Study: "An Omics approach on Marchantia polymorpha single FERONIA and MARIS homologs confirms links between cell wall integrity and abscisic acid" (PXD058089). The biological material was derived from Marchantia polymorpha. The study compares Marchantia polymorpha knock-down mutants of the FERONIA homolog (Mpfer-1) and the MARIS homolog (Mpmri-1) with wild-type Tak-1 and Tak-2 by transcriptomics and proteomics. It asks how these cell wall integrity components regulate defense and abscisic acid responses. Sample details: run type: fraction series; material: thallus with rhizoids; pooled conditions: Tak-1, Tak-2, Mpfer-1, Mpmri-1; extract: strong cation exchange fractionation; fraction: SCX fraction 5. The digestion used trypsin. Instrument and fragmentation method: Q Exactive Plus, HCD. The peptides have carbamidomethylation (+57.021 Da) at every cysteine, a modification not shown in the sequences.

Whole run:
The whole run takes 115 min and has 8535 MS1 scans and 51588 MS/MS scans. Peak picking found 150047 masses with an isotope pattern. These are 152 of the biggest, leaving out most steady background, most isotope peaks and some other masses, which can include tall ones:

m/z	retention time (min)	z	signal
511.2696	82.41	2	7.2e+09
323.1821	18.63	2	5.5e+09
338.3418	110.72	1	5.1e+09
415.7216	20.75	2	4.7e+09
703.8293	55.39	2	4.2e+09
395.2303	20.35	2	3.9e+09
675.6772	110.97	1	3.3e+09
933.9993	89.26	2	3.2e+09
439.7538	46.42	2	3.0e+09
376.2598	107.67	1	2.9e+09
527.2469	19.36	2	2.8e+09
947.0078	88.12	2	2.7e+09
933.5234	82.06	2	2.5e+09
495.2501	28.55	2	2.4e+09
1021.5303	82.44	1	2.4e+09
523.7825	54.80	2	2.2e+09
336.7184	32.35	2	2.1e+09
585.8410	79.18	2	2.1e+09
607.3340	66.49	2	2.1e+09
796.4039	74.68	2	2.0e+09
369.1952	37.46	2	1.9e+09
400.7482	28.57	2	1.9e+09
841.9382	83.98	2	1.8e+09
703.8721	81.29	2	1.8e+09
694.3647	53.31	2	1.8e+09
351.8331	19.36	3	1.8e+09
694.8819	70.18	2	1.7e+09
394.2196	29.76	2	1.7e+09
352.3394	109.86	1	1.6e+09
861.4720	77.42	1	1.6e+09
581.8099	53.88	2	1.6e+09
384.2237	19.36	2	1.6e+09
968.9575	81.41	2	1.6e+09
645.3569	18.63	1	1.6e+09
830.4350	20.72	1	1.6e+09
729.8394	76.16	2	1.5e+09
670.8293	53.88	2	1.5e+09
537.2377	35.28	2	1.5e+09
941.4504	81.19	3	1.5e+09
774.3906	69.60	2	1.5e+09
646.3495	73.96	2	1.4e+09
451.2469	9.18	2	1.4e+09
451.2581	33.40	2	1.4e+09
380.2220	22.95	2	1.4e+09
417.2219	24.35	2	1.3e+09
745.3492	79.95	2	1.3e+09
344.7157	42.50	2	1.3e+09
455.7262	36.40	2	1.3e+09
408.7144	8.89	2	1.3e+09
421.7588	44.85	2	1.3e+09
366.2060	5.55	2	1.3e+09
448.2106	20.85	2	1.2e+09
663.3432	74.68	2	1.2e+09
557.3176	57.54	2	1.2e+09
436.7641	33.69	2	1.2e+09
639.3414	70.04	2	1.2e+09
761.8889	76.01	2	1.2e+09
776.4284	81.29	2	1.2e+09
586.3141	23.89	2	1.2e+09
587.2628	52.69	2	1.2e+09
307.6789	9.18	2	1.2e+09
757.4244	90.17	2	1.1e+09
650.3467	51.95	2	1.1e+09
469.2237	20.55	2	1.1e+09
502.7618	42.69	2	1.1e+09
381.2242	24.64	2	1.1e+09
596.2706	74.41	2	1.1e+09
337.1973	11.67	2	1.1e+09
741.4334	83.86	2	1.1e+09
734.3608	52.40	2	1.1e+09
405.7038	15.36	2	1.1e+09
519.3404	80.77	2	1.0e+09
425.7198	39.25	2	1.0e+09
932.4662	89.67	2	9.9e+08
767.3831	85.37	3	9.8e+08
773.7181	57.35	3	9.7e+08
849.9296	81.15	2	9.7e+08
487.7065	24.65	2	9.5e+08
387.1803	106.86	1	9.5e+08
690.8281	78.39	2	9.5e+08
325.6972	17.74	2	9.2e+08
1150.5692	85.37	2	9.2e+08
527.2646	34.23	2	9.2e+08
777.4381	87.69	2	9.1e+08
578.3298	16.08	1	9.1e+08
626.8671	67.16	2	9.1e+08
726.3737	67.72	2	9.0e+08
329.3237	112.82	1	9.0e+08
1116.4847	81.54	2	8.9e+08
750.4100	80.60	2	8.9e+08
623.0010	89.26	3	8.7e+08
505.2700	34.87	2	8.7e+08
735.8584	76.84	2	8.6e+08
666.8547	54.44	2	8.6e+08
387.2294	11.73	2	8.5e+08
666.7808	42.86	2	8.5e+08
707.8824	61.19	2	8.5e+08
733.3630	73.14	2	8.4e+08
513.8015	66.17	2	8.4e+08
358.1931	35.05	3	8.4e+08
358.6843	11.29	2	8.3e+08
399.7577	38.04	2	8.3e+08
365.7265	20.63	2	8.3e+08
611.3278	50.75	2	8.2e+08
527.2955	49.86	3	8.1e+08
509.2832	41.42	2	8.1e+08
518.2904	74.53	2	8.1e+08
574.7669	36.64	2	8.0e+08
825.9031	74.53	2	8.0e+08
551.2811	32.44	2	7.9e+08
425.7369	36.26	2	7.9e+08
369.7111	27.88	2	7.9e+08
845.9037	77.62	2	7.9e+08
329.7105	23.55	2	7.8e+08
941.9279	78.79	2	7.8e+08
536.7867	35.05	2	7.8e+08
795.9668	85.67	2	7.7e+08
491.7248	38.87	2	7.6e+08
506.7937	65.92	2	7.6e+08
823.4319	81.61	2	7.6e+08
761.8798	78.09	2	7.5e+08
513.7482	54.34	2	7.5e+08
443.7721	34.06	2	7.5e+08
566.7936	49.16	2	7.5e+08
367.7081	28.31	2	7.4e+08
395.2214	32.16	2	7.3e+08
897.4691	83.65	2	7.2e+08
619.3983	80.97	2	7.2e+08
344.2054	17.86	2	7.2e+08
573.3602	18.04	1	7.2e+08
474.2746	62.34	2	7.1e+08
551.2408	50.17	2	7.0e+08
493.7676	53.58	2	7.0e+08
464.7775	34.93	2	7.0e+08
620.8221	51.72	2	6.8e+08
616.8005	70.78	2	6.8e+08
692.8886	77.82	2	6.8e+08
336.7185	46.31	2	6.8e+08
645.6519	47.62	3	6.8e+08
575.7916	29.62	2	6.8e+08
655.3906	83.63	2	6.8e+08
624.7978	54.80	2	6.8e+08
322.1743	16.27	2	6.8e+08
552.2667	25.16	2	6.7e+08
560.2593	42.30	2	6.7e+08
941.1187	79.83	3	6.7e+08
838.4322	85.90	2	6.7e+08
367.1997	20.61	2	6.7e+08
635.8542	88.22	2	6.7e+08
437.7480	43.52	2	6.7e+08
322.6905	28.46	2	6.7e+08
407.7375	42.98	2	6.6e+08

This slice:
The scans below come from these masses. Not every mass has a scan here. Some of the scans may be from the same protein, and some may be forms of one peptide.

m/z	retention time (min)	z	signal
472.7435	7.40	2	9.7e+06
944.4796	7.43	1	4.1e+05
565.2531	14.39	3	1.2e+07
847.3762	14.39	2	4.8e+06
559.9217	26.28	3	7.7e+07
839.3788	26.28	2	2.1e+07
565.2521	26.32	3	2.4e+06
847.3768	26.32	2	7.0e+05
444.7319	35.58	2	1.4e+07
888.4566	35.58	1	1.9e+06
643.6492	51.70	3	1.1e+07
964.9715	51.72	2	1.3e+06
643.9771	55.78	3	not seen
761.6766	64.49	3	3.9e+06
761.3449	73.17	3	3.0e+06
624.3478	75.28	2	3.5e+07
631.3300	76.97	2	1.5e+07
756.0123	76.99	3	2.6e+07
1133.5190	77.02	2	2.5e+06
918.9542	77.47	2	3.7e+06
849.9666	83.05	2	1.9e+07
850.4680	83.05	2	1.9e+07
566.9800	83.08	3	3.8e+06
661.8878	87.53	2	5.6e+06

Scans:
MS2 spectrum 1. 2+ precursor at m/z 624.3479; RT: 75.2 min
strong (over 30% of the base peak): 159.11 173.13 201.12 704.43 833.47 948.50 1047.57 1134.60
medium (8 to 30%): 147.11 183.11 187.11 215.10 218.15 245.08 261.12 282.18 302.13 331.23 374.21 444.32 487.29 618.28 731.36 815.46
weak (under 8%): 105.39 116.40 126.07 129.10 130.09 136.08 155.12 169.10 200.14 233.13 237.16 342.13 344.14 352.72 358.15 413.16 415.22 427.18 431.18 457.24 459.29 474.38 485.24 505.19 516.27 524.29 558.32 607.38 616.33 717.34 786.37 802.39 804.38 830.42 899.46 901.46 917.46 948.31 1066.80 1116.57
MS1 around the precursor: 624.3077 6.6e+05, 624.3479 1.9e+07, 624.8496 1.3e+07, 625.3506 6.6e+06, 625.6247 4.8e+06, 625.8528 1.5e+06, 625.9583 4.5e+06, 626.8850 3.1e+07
First choice: ISVDEPYLIAK - near certain
Protein: Prokaryotic-type class I peptide chain release factors domain-containing protein (AXG93_2931s1460, A0A176VWX4)
Labelled peaks:
129.10	y1-H2O
130.09	y1-NH3
136.08	Y immonium
147.11	y1
159.11	int(SV-CO)
169.10	int(SV-H2O)
173.13	a2
183.11	b2-H2O
187.11	int(SV)
200.14	y2-H2O
201.12	b2
215.10	int(VD)
218.15	y2
233.13	int(PY-CO)
245.08	int(DE)
261.12	int(PY)
282.18	b3-H2O
302.13	int(SVD)
331.23	y3
342.13	int(DEP)
344.14	int(VDE)
352.72	y6 2+
374.21	int(PYL)
415.22	b4
431.18	int(SVDE)
444.32	y4
487.29	int(PYLI)
505.19	int(DEPY)
524.29	y9 2+
558.32	int(PYLIA)
607.38	y5
704.43	y6
786.37	b7-H2O
804.38	b7
815.46	y7-H2O
833.47	y7
899.46	b8-H2O
917.46	b8
948.50	y8
1047.57	y9
1134.60	y10

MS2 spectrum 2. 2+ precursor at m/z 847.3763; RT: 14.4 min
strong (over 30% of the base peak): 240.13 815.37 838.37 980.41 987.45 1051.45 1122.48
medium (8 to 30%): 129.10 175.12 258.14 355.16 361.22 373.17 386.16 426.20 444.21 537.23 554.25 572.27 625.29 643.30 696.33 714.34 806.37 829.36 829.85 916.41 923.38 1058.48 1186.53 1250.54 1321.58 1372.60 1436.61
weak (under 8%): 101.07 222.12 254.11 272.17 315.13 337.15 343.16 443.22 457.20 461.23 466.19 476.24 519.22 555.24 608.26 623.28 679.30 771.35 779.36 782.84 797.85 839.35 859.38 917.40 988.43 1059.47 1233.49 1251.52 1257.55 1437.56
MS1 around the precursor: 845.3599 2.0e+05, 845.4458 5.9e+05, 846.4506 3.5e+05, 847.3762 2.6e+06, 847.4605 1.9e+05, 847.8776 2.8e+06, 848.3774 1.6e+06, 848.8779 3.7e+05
First choice: EKDAQAAGGNEM[+15.9949]DSVR - near certain
Protein: Magnesium-protoporphyrin IX methyltransferase C-terminal domain-containing protein (AXG93_4242s1170, A0A176VXG3)
Labelled peaks:
101.07	Q immonium
175.12	y1
240.13	b2-H2O
258.14	b2
315.13	int(DAQ)
355.16	b3-H2O
361.22	y3
373.17	b3
386.16	int(DAQA)
426.20	b4-H2O
443.22	int(KDAQ)
444.21	b4
476.24	y4
554.25	b5-H2O
555.24	b5-NH3
572.27	b5
623.28	y5
625.29	b6-H2O
643.30	b6
696.33	b7-H2O
714.34	b7
771.35	b8
782.84	y15 2+
815.37	parent-CH4SO 2+
838.37	parent-H2O 2+
916.41	y9-CH4SO
923.38	y8
980.41	y9
987.45	y10-CH4SO
1051.45	y10
1058.48	y11-CH4SO
1122.48	y11
1186.53	y12-CH4SO
1250.54	y12
1321.58	y13
1372.60	y14-CH4SO
1436.61	y14

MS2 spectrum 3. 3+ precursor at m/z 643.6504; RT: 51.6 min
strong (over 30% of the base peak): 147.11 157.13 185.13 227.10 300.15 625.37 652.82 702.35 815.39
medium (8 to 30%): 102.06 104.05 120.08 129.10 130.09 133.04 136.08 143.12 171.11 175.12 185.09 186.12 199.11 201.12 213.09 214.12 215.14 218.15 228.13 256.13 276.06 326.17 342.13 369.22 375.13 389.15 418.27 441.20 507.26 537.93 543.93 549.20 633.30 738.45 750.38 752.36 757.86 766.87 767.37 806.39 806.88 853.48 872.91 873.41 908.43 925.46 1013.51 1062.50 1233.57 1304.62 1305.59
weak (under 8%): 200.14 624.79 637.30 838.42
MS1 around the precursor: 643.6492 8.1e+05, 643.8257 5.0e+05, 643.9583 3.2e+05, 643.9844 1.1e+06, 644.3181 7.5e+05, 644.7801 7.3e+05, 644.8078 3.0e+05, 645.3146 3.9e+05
First choice: LADPEVAGNHSEYQSLAK - near certain
Protein: Prokaryotic-type class I peptide chain release factors domain-containing protein (AXG93_2931s1460, A0A176VWX4)
Labelled peaks:
102.06	E immonium
129.10	y1-H2O
130.09	y1-NH3
136.08	Y immonium
143.12	int(VA-CO)
147.11	y1
157.13	a2
171.11	int(VA)
185.09	int(DP-CO)
185.13	b2
199.11	int(PE-CO)
200.14	y2-H2O
201.12	y2-NH3
213.09	int(DP)
218.15	y2
227.10	int(PE)
228.13	int(VAG)
300.15	b3
326.17	int(PEV)
342.13	int(DPE)
418.27	y4
441.20	int(DPEV)
543.93	y15 3+
652.82	y12 2+
702.35	y13 2+
757.86	y14-H2O 2+
766.87	y14 2+
767.37	y14 2+ 13C
806.39	y15-H2O 2+
806.88	y15-NH3 2+
815.39	y15 2+
838.42	y7
872.91	y16 2+
873.41	y16 2+ 13C
908.43	y17 2+
925.46	y8
1233.57	y11
1304.62	y12

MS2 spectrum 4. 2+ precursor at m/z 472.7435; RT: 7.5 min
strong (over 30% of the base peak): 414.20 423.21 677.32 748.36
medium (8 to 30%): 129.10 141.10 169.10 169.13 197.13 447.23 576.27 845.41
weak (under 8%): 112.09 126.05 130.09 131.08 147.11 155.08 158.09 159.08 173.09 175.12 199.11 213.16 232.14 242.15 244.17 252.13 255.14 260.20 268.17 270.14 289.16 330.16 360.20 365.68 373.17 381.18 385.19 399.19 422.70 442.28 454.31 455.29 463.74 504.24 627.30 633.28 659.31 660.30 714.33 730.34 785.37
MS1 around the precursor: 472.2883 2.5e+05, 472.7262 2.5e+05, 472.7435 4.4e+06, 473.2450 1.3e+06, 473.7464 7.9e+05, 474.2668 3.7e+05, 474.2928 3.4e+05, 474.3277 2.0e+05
First choice: VPATESQGR - near certain
Protein: Prokaryotic-type class I peptide chain release factors domain-containing protein (AXG93_2931s1460, A0A176VWX4)
Labelled peaks:
112.09	R-NH3 immonium
141.10	int(PA-CO)
155.08	int(AT-H2O)
158.09	y1-NH3
169.10	int(PA)
169.13	a2
173.09	int(AT)
175.12	y1
197.13	b2
232.14	y2
252.13	int(PAT-H2O)
268.17	b3
270.14	int(PAT)
330.16	y6-H2O 2+
360.20	y3
365.68	y7-H2O 2+
399.19	int(PATE)
414.20	y8-H2O 2+
423.21	y8 2+
447.23	y4
463.74	parent-H2O 2+
576.27	y5
659.31	y6-H2O
660.30	y6-NH3
677.32	y6
730.34	y7-H2O
748.36	y7
845.41	y8

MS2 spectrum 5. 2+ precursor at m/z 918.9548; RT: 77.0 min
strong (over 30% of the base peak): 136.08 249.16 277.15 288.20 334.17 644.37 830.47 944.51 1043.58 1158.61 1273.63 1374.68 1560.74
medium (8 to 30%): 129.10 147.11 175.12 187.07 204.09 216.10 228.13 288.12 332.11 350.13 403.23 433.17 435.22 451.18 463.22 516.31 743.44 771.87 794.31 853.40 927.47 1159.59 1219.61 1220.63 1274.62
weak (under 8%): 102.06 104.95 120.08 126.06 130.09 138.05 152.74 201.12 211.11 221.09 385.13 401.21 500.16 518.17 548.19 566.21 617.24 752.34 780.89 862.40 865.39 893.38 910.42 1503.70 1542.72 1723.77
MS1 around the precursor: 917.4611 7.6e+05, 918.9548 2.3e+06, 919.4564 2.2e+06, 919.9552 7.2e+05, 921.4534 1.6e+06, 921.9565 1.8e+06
First choice: IYGETDDVNSVQLDIR - near certain
Protein: Magnesium-protoporphyrin IX methyltransferase C-terminal domain-containing protein (AXG93_4242s1170, A0A176VXG3)
Labelled peaks:
102.06	E immonium
136.08	Y immonium
175.12	y1
187.07	int(GE)
221.09	int(YG)
228.13	int(VQ)
249.16	a2
277.15	b2
288.12	int(GET)
288.20	y2
332.11	int(TDD)
334.17	b3
350.13	int(YGE)
403.23	y3
435.22	a4
451.18	int(YGET)
463.22	b4
516.31	y4
644.37	y5
743.44	y6
771.87	y14-H2O 2+
794.31	b7
830.47	y7
853.40	y15-H2O 2+
862.40	y15 2+
865.39	a8
893.38	b8
944.51	y8
1043.58	y9
1158.61	y10
1273.63	y11
1374.68	y12
1560.74	y14

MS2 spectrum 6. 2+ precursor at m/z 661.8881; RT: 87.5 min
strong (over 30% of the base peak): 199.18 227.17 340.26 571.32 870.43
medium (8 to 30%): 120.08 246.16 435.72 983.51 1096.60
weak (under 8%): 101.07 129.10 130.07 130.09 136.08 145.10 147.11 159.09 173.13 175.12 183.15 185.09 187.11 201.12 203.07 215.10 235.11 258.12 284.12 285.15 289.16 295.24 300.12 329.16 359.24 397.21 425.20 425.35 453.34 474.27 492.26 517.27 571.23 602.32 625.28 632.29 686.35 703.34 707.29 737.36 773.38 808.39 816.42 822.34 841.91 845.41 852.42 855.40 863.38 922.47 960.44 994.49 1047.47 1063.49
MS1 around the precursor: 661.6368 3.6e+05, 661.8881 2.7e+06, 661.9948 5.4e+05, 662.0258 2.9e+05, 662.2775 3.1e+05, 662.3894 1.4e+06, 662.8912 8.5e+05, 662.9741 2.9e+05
First choice: LLLLPSDPLDAR - near certain
Protein: Prokaryotic-type class I peptide chain release factors domain-containing protein (AXG93_2931s1460, A0A176VWX4)
Labelled peaks:
175.12	y1
185.09	int(PS)
199.18	a2
203.07	int(SD)
227.17	b2
246.16	y2
300.12	int(PSD)
340.26	b3
397.21	int(PLDA)
425.35	a4
435.72	y8 2+
453.34	b4
474.27	y4
492.26	y9 2+
571.32	y5
625.28	int(PSDPLD)
686.35	y6
773.38	y7
852.42	y8-H2O
870.43	y8
983.51	y9
1096.60	y10
Likely also present: ETGAEFGTFNILADNEVR [z=3] - y4 517.27, y5 632.29, y6 703.34, y7 816.42

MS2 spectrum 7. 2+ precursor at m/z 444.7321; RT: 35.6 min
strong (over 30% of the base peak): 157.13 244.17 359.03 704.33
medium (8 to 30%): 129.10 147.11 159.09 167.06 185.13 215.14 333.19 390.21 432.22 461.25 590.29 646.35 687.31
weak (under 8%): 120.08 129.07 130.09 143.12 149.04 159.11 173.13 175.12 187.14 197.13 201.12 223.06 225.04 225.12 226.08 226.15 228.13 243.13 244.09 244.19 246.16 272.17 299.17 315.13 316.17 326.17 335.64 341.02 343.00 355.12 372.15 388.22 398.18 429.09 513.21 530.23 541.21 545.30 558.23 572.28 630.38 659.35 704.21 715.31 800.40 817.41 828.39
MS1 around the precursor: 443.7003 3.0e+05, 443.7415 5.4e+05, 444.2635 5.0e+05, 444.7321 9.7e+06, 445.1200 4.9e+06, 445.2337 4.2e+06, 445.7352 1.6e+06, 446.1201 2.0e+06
First choice: ALNEAGWK - near certain
Protein: Magnesium-protoporphyrin IX methyltransferase C-terminal domain-containing protein (AXG93_4242s1170, A0A176VXG3)
Labelled peaks:
129.07	int(AG)
129.10	y1-H2O
130.09	y1-NH3
147.11	y1
157.13	a2
159.09	W immonium
185.13	b2
226.08	int(NE-H2O)
228.13	int(LN)
244.09	int(NE)
299.17	b3
315.13	int(NEA)
316.17	y2-NH3
333.19	y2
372.15	int(NEAG)
390.21	y3
461.25	y4
572.28	y5-H2O
590.29	y5
687.31	y6-NH3
704.33	y6
800.40	y7-NH3
817.41	y7

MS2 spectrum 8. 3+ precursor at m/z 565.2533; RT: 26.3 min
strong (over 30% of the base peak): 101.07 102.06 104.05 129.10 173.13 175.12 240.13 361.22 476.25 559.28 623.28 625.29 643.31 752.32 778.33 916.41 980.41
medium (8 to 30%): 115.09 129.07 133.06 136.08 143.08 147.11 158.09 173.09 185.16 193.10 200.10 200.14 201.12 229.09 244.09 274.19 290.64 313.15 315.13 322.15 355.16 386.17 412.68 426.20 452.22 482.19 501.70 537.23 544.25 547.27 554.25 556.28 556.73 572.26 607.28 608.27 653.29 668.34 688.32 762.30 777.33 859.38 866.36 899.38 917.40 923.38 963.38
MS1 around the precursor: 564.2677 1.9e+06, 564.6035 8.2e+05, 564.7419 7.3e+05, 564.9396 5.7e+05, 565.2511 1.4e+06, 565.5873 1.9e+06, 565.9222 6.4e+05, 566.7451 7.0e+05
The same neutral mass as scan 2, at another charge, but 12 min later. Shared peaks include scan 2's b5, b6, y1, y3, y4, y5, y8 and y9.
First choice: EKDAQAAGGNEM[+15.9949]DSVR - near certain
Protein: Magnesium-protoporphyrin IX methyltransferase C-terminal domain-containing protein (AXG93_4242s1170, A0A176VXG3)
Labelled peaks:
101.07	Q immonium
102.06	a1
104.05	M immonium
115.09	int(AA-CO)
129.07	int(AG)
143.08	int(AA)
158.09	y1-NH3
175.12	y1
200.10	int(AQ)
229.09	int(GGN)
240.13	b2-H2O
244.09	int(NE)
274.19	y2
313.15	b6-H2O 2+
315.13	int(DAQ)
322.15	b6 2+
355.16	b3-H2O
361.22	y3
386.17	int(DAQA)
426.20	b4-H2O
476.25	y4
482.19	y9-NH3 2+
554.25	b5-H2O
559.28	y5-CH4SO
572.26	b5
623.28	y5
625.29	b6-H2O
643.31	b6
688.32	y6-CH4SO
752.32	y6
859.38	y8-CH4SO
866.36	y7
916.41	y9-CH4SO
923.38	y8
963.38	y9-NH3
980.41	y9

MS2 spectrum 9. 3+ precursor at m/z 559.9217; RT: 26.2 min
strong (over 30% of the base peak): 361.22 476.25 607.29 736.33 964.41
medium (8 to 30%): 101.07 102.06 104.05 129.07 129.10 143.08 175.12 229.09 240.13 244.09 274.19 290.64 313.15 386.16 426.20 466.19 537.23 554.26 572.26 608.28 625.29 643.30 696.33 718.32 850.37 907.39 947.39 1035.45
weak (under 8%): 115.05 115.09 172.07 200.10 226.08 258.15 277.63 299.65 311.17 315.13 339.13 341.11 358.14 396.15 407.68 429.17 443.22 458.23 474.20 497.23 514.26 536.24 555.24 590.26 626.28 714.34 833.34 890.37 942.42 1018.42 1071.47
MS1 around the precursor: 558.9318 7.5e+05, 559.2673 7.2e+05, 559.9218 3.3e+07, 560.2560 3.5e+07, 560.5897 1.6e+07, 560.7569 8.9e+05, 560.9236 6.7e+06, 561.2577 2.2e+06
Against scan 2, the neutral mass is about 15.99 Da lighter. Recurring here: scan 2's b2, b5, b6, b7, y1, y3 and y4. Shifted by that mass: that scan's y5 to 607.29, y8 to 907.39, y9 to 964.41, y10 to 1035.45.
First choice: EKDAQAAGGNEMDSVR - near certain
Protein: Magnesium-protoporphyrin IX methyltransferase C-terminal domain-containing protein (AXG93_4242s1170, A0A176VXG3)
Labelled peaks:
101.07	Q immonium
102.06	a1
104.05	M immonium
115.05	int(GG)
115.09	int(AA-CO)
129.07	int(AG)
143.08	int(AA)
172.07	int(GN)
175.12	y1
200.10	int(AQ)
226.08	int(NE-H2O)
229.09	int(GGN)
240.13	b2-H2O
244.09	int(NE)
258.15	b2
274.19	y2
277.63	b5-H2O 2+
313.15	b6-H2O 2+
315.13	int(DAQ)
358.14	int(GGNE)
361.22	y3
426.20	b4-H2O
443.22	int(KDAQ)
458.23	y4-H2O
474.20	y9-NH3 2+
476.25	y4
536.24	b11 2+
555.24	b5-NH3
572.26	b5
590.26	y5-NH3
607.29	y5
625.29	b6-H2O
643.30	b6
696.33	b7-H2O
714.34	b7
718.32	y6-H2O
736.33	y6
833.34	y7-NH3
850.37	y7
890.37	y8-NH3
907.39	y8
942.42	b10
947.39	y9-NH3
964.41	y9
1018.42	y10-NH3
1035.45	y10
1071.47	b11

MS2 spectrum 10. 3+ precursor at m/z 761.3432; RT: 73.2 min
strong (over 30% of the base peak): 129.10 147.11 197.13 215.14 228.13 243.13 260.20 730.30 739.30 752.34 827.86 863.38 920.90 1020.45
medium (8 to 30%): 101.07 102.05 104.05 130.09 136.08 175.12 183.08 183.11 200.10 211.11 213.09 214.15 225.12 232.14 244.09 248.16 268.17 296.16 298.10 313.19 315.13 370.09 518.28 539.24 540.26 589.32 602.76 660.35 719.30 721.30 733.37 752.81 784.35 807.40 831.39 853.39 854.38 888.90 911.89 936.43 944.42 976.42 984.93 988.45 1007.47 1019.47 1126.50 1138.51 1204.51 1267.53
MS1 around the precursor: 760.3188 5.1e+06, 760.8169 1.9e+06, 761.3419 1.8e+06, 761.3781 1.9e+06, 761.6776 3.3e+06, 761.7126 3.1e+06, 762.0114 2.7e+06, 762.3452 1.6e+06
First choice: ELAQDASGDKEMAEM[+15.9949]AAEEIK - near certain
Protein: Prokaryotic-type class I peptide chain release factors domain-containing protein (AXG93_2931s1460, A0A176VWX4)
Labelled peaks:
101.07	Q immonium
102.05	a1
104.05	M immonium
129.10	y1-H2O
130.09	y1-NH3
147.11	y1
200.10	int(AQ)
215.14	a2
225.12	b2-H2O
243.13	b2
244.09	int(QD)
260.20	y2
296.16	b3-H2O
313.19	int(LAQ)
315.13	int(AQD)
518.28	y4
539.24	b5-H2O
589.32	y5
660.35	y6
784.35	y14 2+
807.40	y7
827.86	y15 2+
831.39	y16-CH4SO 2+
854.38	y16-H2O 2+
863.38	y16 2+
888.90	y17-CH4SO 2+
911.89	y17-H2O 2+
920.90	y17 2+
936.43	y8
976.42	y18-NH3 2+
984.93	y18 2+
988.45	y19-CH4SO 2+
1007.47	y9
1020.45	y19 2+
1126.50	b11-H2O
1138.51	y10
1267.53	y11

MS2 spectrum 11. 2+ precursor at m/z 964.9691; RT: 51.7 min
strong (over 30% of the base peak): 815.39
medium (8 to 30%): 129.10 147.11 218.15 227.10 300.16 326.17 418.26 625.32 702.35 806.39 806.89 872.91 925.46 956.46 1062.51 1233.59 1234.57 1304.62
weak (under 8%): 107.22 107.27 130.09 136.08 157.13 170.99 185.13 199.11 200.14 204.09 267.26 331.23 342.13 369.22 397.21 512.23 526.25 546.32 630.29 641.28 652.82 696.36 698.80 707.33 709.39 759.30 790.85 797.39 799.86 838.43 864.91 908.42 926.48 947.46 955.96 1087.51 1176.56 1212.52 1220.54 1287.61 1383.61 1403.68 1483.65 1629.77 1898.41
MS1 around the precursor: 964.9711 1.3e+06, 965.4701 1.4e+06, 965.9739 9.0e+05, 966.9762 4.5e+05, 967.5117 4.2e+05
The same neutral mass as scan 3, at another charge and at about the same time. The peaks in common include that scan's y8, y11, y12, y12 2+, y13 2+, y15 2+, y16 2+ and y17 2+.
First choice: LADPEVAGNHSEYQSLAK - near certain
Protein: Prokaryotic-type class I peptide chain release factors domain-containing protein (AXG93_2931s1460, A0A176VWX4)
Labelled peaks:
129.10	y1-H2O
130.09	y1-NH3
136.08	Y immonium
147.11	y1
157.13	a2
185.13	b2
199.11	int(PE-CO)
200.14	y2-H2O
218.15	y2
227.10	int(PE)
300.16	b3
326.17	int(PEV)
331.23	y3
342.13	int(DPE)
397.21	b4
418.26	y4
526.25	b5
546.32	y5
625.32	b6
652.82	y12 2+
696.36	b7
702.35	y13 2+
709.39	y6
790.85	b15-H2O 2+
799.86	b15 2+
806.39	y15-H2O 2+
806.89	y15-NH3 2+
815.39	y15 2+
838.43	y7
872.91	y16 2+
908.42	y17 2+
925.46	y8
955.96	parent-H2O 2+
956.46	parent-NH3 2+
1062.51	y9
1176.56	y10
1220.54	b12
1233.59	y11
1287.61	y12-NH3
1304.62	y12
1383.61	b13
1403.68	y13
1629.77	y15

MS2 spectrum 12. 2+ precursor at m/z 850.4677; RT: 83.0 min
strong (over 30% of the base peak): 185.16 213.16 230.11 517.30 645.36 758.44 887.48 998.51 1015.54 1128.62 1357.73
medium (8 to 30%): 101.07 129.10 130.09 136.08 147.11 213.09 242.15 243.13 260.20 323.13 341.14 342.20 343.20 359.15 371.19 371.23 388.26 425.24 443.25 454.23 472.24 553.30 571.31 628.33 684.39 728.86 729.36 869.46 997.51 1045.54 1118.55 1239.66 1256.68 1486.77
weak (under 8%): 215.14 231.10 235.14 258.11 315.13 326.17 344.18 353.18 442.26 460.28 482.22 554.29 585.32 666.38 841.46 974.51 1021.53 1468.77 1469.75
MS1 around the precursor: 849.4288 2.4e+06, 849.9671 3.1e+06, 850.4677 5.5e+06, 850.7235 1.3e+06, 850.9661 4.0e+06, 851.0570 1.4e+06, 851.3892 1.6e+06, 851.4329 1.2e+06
First choice: VLETQIQELQEQLK selected as M+1 - near certain
Protein: Prokaryotic-type class I peptide chain release factors domain-containing protein (AXG93_2931s1460, A0A176VWX4)
Labelled peaks:
101.07	Q immonium
129.10	y1-H2O
130.09	y1-NH3
147.11	y1
185.16	a2
213.09	int(ET-H2O)
213.16	b2
215.14	int(LE-CO)
230.11	int(TQ)
231.10	int(ET)
242.15	int(QI)
243.13	int(LE)
258.11	int(QE)
260.20	y2
326.17	int(LET-H2O)
341.14	int(ETQ-H2O)
342.20	b3
343.20	int(TQI)
344.18	int(LET)
353.18	int(IQE-H2O)
359.15	int(ETQ)
371.19	int(IQE)
371.23	y3-NH3
388.26	y3
425.24	b4-H2O
443.25	b4
472.24	int(LETQ)
517.30	y4
553.30	b5-H2O
571.31	b5
628.33	y5-NH3
645.36	y5
666.38	b6-H2O
684.39	b6
758.44	y6
887.48	y7
998.51	y8-NH3
1015.54	y8
1128.62	y9
1239.66	y10-NH3
1256.68	y10
1357.73	y11
1468.77	y12-H2O
1469.75	y12-NH3
1486.77	y12

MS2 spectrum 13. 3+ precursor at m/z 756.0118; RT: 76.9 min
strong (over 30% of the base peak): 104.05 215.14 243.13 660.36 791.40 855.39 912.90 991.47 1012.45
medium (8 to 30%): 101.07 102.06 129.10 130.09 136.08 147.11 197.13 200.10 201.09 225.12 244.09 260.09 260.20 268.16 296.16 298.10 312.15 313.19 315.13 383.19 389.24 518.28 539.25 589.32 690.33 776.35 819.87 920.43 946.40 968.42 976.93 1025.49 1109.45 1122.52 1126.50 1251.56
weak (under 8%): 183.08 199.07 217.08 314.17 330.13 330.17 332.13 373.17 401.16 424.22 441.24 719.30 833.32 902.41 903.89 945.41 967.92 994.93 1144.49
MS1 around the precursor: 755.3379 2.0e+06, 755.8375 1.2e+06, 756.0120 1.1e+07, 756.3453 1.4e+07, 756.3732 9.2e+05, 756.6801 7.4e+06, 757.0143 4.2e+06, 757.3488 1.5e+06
Against scan 10, this peptide measures about 15.99 Da lighter. Shared peaks include that scan's b2, y1, y2, y4, y5 and y6. Shifted by that mass: that scan's y7 to 791.40, y8 to 920.43, y9 to 991.47, y10 to 1122.52, y11 to 1251.56.
First choice: ELAQDASGDKEMAEMAAEEIK - near certain
Protein: Prokaryotic-type class I peptide chain release factors domain-containing protein (AXG93_2931s1460, A0A176VWX4)
Labelled peaks:
101.07	Q immonium
102.06	a1
104.05	M immonium
129.10	y1-H2O
130.09	y1-NH3
147.11	y1
183.08	int(AE-H2O)
200.10	int(AQ)
201.09	int(AE)
215.14	a2
225.12	b2-H2O
243.13	b2
244.09	int(QD)
260.09	int(SGD)
260.20	y2
296.16	b3-H2O
313.19	int(LAQ)
314.17	b3
315.13	int(AQD)
330.13	int(AEE)
332.13	int(EMA)
373.17	int(DKE)
389.24	y3
424.22	b4-H2O
518.28	y4
539.25	b5-H2O
589.32	y5
660.36	y6
690.33	y12 2+
776.35	y14 2+
791.40	y7
819.87	y15 2+
855.39	y16 2+
903.89	y17-H2O 2+
912.90	y17 2+
920.43	y8
967.92	y18-H2O 2+
968.42	y18-NH3 2+
976.93	y18 2+
991.47	y9
1012.45	y19 2+
1122.52	y10
1126.50	b11-H2O
1251.56	y11

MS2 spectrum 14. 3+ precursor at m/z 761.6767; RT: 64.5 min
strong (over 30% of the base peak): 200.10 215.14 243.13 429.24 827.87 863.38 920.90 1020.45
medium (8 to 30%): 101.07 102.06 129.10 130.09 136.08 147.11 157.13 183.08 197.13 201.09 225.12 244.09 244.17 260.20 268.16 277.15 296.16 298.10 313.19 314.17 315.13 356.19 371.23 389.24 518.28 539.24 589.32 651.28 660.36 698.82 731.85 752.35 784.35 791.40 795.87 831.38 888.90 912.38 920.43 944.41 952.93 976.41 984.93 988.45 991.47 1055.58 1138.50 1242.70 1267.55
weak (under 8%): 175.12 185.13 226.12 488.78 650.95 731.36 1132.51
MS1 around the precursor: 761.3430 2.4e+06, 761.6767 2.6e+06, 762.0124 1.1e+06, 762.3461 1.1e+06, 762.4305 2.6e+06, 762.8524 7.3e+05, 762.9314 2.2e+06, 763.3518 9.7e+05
First choice: ELAQDASGDKEM[+15.9949]AEMAAEEIK selected as M+1 - near certain
Protein: Prokaryotic-type class I peptide chain release factors domain-containing protein (AXG93_2931s1460, A0A176VWX4)
Labelled peaks:
101.07	Q immonium
102.06	a1
129.10	y1-H2O
130.09	y1-NH3
147.11	y1
157.13	int(LA-CO)
183.08	int(AE-H2O)
185.13	int(LA)
200.10	int(AQ)
201.09	int(AE)
215.14	a2
225.12	b2-H2O
243.13	b2
244.09	int(QD)
260.20	y2
296.16	b3-H2O
313.19	int(LAQ)
314.17	b3
315.13	int(AQD)
371.23	y3-H2O
389.24	y3
518.28	y4
539.24	b5-H2O
589.32	y5
660.36	y6
784.35	y14 2+
791.40	y7
795.87	y15-CH4SO 2+
827.87	y15 2+
831.38	y16-CH4SO 2+
863.38	y16 2+
888.90	y17-CH4SO 2+
912.38	y17-NH3 2+
920.43	y8
920.90	y17 2+
952.93	y18-CH4SO 2+
976.41	y18-NH3 2+
984.93	y18 2+
988.45	y19-CH4SO 2+
991.47	y9
1020.45	y19 2+
1267.55	y11

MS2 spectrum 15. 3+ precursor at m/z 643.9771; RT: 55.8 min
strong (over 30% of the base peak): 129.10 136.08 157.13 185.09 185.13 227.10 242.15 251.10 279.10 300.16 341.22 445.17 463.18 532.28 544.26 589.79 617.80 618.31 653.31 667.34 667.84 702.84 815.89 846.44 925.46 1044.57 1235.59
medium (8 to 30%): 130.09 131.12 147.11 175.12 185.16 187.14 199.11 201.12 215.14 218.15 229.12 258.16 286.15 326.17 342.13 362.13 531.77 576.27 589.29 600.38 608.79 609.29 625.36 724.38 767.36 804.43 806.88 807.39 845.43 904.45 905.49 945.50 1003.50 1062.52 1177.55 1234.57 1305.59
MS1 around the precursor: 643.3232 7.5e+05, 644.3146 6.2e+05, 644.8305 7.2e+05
Compared with scan 3, the neutral mass is about 0.98 Da heavier. Shared peaks include scan 3's b2, b3, y1, y2 and y8. Shifted by that mass, divided by the ion's charge: scan 3's y11 to 1234.57, y12 2+ to 653.31, y13 2+ to 702.84, y14 2+ to 767.36, y15 2+ to 815.89.
First choice: LADPEVAGN[+0.9840]HSEYQSLAK - near certain
Protein: Prokaryotic-type class I peptide chain release factors domain-containing protein (AXG93_2931s1460, A0A176VWX4)
Labelled peaks:
129.10	y1-H2O
130.09	y1-NH3
136.08	Y immonium
147.11	y1
157.13	a2
185.13	b2
201.12	y2-NH3
218.15	y2
300.16	b3
326.17	int(PEV)
342.13	int(DPE)
608.79	y11-H2O 2+
609.29	y11-H2O 2+ 13C
653.31	y12 2+
702.84	y13 2+
767.36	y14 2+
806.88	y15-H2O 2+
815.89	y15 2+
925.46	y8
1062.52	y9
1177.55	y10
1234.57	y11

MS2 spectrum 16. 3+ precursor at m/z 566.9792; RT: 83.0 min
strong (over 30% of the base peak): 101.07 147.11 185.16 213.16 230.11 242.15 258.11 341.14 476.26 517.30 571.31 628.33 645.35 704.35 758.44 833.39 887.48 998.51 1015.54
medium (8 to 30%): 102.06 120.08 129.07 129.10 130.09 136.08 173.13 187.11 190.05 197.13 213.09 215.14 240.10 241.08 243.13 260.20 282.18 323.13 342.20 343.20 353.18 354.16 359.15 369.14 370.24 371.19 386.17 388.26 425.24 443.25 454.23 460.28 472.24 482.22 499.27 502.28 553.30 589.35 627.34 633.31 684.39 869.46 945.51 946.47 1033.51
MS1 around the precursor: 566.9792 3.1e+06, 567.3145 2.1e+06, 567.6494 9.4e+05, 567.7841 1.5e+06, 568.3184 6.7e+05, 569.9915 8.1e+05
First choice: VLETQIQELQEQLK - near certain
Protein: Prokaryotic-type class I peptide chain release factors domain-containing protein (AXG93_2931s1460, A0A176VWX4)
Labelled peaks:
101.07	Q immonium
102.06	E immonium
129.10	y1-H2O
130.09	y1-NH3
147.11	y1
185.16	a2
213.16	b2
215.14	int(LE-CO)
230.11	int(TQ)
240.10	int(QE-H2O)
242.15	int(QI)
243.13	int(LE)
258.11	int(QE)
260.20	y2
341.14	int(ETQ-H2O)
342.20	b3
343.20	int(TQI)
359.15	int(ETQ)
370.24	y3-H2O
386.17	int(QEQ)
388.26	y3
425.24	b4-H2O
443.25	b4
472.24	int(LETQ)
499.27	y8-H2O 2+
517.30	y4
553.30	b5-H2O
571.31	b5
627.34	y5-H2O
628.33	y5-NH3
645.35	y5
684.39	b6
758.44	y6
869.46	y7-H2O
887.48	y7
998.51	y8-NH3
1015.54	y8

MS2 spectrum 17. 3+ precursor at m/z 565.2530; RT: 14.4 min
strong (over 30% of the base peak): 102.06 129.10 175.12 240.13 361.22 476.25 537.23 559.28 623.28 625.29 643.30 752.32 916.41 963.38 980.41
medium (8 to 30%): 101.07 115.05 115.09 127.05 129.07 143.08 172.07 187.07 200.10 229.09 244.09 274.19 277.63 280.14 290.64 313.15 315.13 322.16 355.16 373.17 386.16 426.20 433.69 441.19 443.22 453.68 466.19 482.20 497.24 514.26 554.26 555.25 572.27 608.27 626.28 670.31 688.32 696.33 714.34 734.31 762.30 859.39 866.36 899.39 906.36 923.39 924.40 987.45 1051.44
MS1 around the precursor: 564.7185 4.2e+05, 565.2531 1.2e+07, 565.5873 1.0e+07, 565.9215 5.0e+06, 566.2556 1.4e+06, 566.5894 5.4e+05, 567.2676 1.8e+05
The same neutral mass as scan 2, at another charge and at about the same time. Shared peaks include that scan's b7, y1, y3, y4, y5, y8, y9 and y10.
First choice: EKDAQAAGGNEM[+15.9949]DSVR - near certain
Protein: Magnesium-protoporphyrin IX methyltransferase C-terminal domain-containing protein (AXG93_4242s1170, A0A176VXG3)
Labelled peaks:
101.07	Q immonium
102.06	a1
115.05	int(GG)
115.09	int(AA-CO)
129.07	int(AG)
143.08	int(AA)
172.07	int(GN)
175.12	y1
187.07	int(DA)
200.10	int(AQ)
229.09	int(GGN)
240.13	b2-H2O
244.09	int(NE)
274.19	y2
277.63	b5-H2O 2+
313.15	b6-H2O 2+
315.13	int(DAQ)
322.16	b6 2+
355.16	b3-H2O
361.22	y3
373.17	b3
386.16	int(DAQA)
426.20	b4-H2O
433.69	y7 2+
443.22	int(KDAQ)
453.68	y8-NH3 2+
476.25	y4
482.20	y9-NH3 2+
554.26	b5-H2O
559.28	y5-CH4SO
572.27	b5
623.28	y5
625.29	b6-H2O
643.30	b6
688.32	y6-CH4SO
696.33	b7-H2O
714.34	b7
734.31	y6-H2O
752.32	y6
859.39	y8-CH4SO
866.36	y7
906.36	y8-NH3
916.41	y9-CH4SO
923.39	y8
963.38	y9-NH3
980.41	y9
987.45	y10-CH4SO
1051.44	y10

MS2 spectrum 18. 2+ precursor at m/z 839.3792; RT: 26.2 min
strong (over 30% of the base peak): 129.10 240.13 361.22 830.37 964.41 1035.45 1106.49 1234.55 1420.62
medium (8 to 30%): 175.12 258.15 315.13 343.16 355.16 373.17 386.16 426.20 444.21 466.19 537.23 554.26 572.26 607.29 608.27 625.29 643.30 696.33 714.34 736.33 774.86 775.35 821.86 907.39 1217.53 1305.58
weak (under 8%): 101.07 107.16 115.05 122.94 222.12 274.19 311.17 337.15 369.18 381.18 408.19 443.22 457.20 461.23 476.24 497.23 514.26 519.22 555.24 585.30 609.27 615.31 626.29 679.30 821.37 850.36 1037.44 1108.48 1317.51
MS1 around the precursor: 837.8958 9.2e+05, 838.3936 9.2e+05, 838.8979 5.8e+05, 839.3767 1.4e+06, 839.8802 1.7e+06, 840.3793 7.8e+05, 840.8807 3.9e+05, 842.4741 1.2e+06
Same neutral mass as scan 9, at another charge and at about the same time. Shared peaks include that scan's y3, y4, y5, y6, y7, y8, y9 and y10.
First choice: EKDAQAAGGNEMDSVR - near certain
Protein: Magnesium-protoporphyrin IX methyltransferase C-terminal domain-containing protein (AXG93_4242s1170, A0A176VXG3)
Labelled peaks:
101.07	Q immonium
115.05	int(GG)
175.12	y1
240.13	b2-H2O
258.15	b2
274.19	y2
315.13	int(DAQ)
355.16	b3-H2O
361.22	y3
373.17	b3
386.16	int(DAQA)
426.20	b4-H2O
443.22	int(KDAQ)
444.21	b4
476.24	y4
554.26	b5-H2O
555.24	b5-NH3
572.26	b5
607.29	y5
609.27	y12-NH3 2+
615.31	a6
625.29	b6-H2O
643.30	b6
696.33	b7-H2O
714.34	b7
736.33	y6
774.86	y15 2+
775.35	y15 2+ 13C
830.37	parent-H2O 2+
850.36	y7
907.39	y8
964.41	y9
1035.45	y10
1106.49	y11
1234.55	y12
1305.58	y13
1420.62	y14

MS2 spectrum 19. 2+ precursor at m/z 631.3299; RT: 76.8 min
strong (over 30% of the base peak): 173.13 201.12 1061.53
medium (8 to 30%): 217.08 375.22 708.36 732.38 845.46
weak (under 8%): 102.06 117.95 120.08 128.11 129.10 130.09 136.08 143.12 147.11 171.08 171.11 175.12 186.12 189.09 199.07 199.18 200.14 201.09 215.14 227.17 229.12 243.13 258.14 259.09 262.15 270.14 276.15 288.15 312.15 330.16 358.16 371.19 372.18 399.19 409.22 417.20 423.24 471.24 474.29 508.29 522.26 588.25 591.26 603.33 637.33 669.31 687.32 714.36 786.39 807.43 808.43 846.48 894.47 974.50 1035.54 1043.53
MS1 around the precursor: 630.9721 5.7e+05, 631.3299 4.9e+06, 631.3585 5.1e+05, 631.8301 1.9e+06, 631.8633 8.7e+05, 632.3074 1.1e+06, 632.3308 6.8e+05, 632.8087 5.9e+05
First choice: SLSELEEVVEK - near certain
Protein: Prokaryotic-type class I peptide chain release factors domain-containing protein (AXG93_2931s1460, A0A176VWX4)
Labelled peaks:
102.06	E immonium
129.10	y1-H2O
130.09	y1-NH3
147.11	y1
173.13	a2
189.09	int(SE-CO)
199.07	int(SE-H2O)
201.12	b2
215.14	int(EL-CO)
217.08	int(SE)
229.12	int(EV)
243.13	int(EL)
258.14	y2-H2O
259.09	int(EE)
270.14	b3-H2O
276.15	y2
288.15	b3
312.15	int(LSE-H2O)
330.16	int(LSE)
358.16	int(EEV)
372.18	int(ELE)
375.22	y3
399.19	b4-H2O
417.20	b4
471.24	int(LEEV)
474.29	y4
522.26	y9-H2O 2+
603.33	y5
714.36	y6-H2O
732.38	y6
845.46	y7
974.50	y8
1043.53	y9-H2O
1061.53	y9

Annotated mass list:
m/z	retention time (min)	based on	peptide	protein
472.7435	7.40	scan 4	VPATESQGR	Prokaryotic-type class I peptide chain release factors domain-containing protein (A0A176VWX4)
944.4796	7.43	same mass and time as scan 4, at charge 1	VPATESQGR	Prokaryotic-type class I peptide chain release factors domain-containing protein (A0A176VWX4)
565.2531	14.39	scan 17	EKDAQAAGGNEM[+15.9949]DSVR	Magnesium-protoporphyrin IX methyltransferase C-terminal domain-containing protein (A0A176VXG3)
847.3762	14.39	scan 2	EKDAQAAGGNEM[+15.9949]DSVR	Magnesium-protoporphyrin IX methyltransferase C-terminal domain-containing protein (A0A176VXG3)
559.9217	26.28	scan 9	EKDAQAAGGNEMDSVR	Magnesium-protoporphyrin IX methyltransferase C-terminal domain-containing protein (A0A176VXG3)
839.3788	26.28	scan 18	EKDAQAAGGNEMDSVR	Magnesium-protoporphyrin IX methyltransferase C-terminal domain-containing protein (A0A176VXG3)
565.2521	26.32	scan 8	EKDAQAAGGNEM[+15.9949]DSVR	Magnesium-protoporphyrin IX methyltransferase C-terminal domain-containing protein (A0A176VXG3)
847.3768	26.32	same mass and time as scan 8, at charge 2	EKDAQAAGGNEM[+15.9949]DSVR	Magnesium-protoporphyrin IX methyltransferase C-terminal domain-containing protein (A0A176VXG3)
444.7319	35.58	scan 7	ALNEAGWK	Magnesium-protoporphyrin IX methyltransferase C-terminal domain-containing protein (A0A176VXG3)
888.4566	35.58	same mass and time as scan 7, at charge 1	ALNEAGWK	Magnesium-protoporphyrin IX methyltransferase C-terminal domain-containing protein (A0A176VXG3)
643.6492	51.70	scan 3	LADPEVAGNHSEYQSLAK	Prokaryotic-type class I peptide chain release factors domain-containing protein (A0A176VWX4)
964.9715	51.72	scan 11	LADPEVAGNHSEYQSLAK	Prokaryotic-type class I peptide chain release factors domain-containing protein (A0A176VWX4)
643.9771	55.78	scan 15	LADPEVAGN[+0.9840]HSEYQSLAK	Prokaryotic-type class I peptide chain release factors domain-containing protein (A0A176VWX4)
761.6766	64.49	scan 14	ELAQDASGDKEM[+15.9949]AEMAAEEIK selected as M+1	Prokaryotic-type class I peptide chain release factors domain-containing protein (A0A176VWX4)
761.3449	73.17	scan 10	ELAQDASGDKEMAEM[+15.9949]AAEEIK	Prokaryotic-type class I peptide chain release factors domain-containing protein (A0A176VWX4)
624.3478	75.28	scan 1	ISVDEPYLIAK	Prokaryotic-type class I peptide chain release factors domain-containing protein (A0A176VWX4)
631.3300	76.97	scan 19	SLSELEEVVEK	Prokaryotic-type class I peptide chain release factors domain-containing protein (A0A176VWX4)
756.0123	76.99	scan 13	ELAQDASGDKEMAEMAAEEIK	Prokaryotic-type class I peptide chain release factors domain-containing protein (A0A176VWX4)
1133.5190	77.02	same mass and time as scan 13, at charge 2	ELAQDASGDKEMAEMAAEEIK	Prokaryotic-type class I peptide chain release factors domain-containing protein (A0A176VWX4)
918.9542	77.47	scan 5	IYGETDDVNSVQLDIR	Magnesium-protoporphyrin IX methyltransferase C-terminal domain-containing protein (A0A176VXG3)
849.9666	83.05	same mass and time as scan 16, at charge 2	VLETQIQELQEQLK	Prokaryotic-type class I peptide chain release factors domain-containing protein (A0A176VWX4)
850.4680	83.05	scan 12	VLETQIQELQEQLK selected as M+1	Prokaryotic-type class I peptide chain release factors domain-containing protein (A0A176VWX4)
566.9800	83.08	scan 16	VLETQIQELQEQLK	Prokaryotic-type class I peptide chain release factors domain-containing protein (A0A176VWX4)
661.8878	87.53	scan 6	LLLLPSDPLDAR	Prokaryotic-type class I peptide chain release factors domain-containing protein (A0A176VWX4)

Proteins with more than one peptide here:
- Scans 1, 3, 4, 6, 10, 11, 12, 13, 14, 15, 16 and 19: 7 peptides of Prokaryotic-type class I peptide chain release factors domain-containing protein (AXG93_2931s1460, A0A176VWX4). These scans cover residues 71-81, 96-124, 140-186 and 264-272 of its 440 residues.
- Scans 2, 5, 7, 8, 9, 17 and 18: 3 peptides of Magnesium-protoporphyrin IX methyltransferase C-terminal domain-containing protein (AXG93_4242s1170, A0A176VXG3). These scans cover residues 86-101, 115-130 and 293-300 of its 336 residues.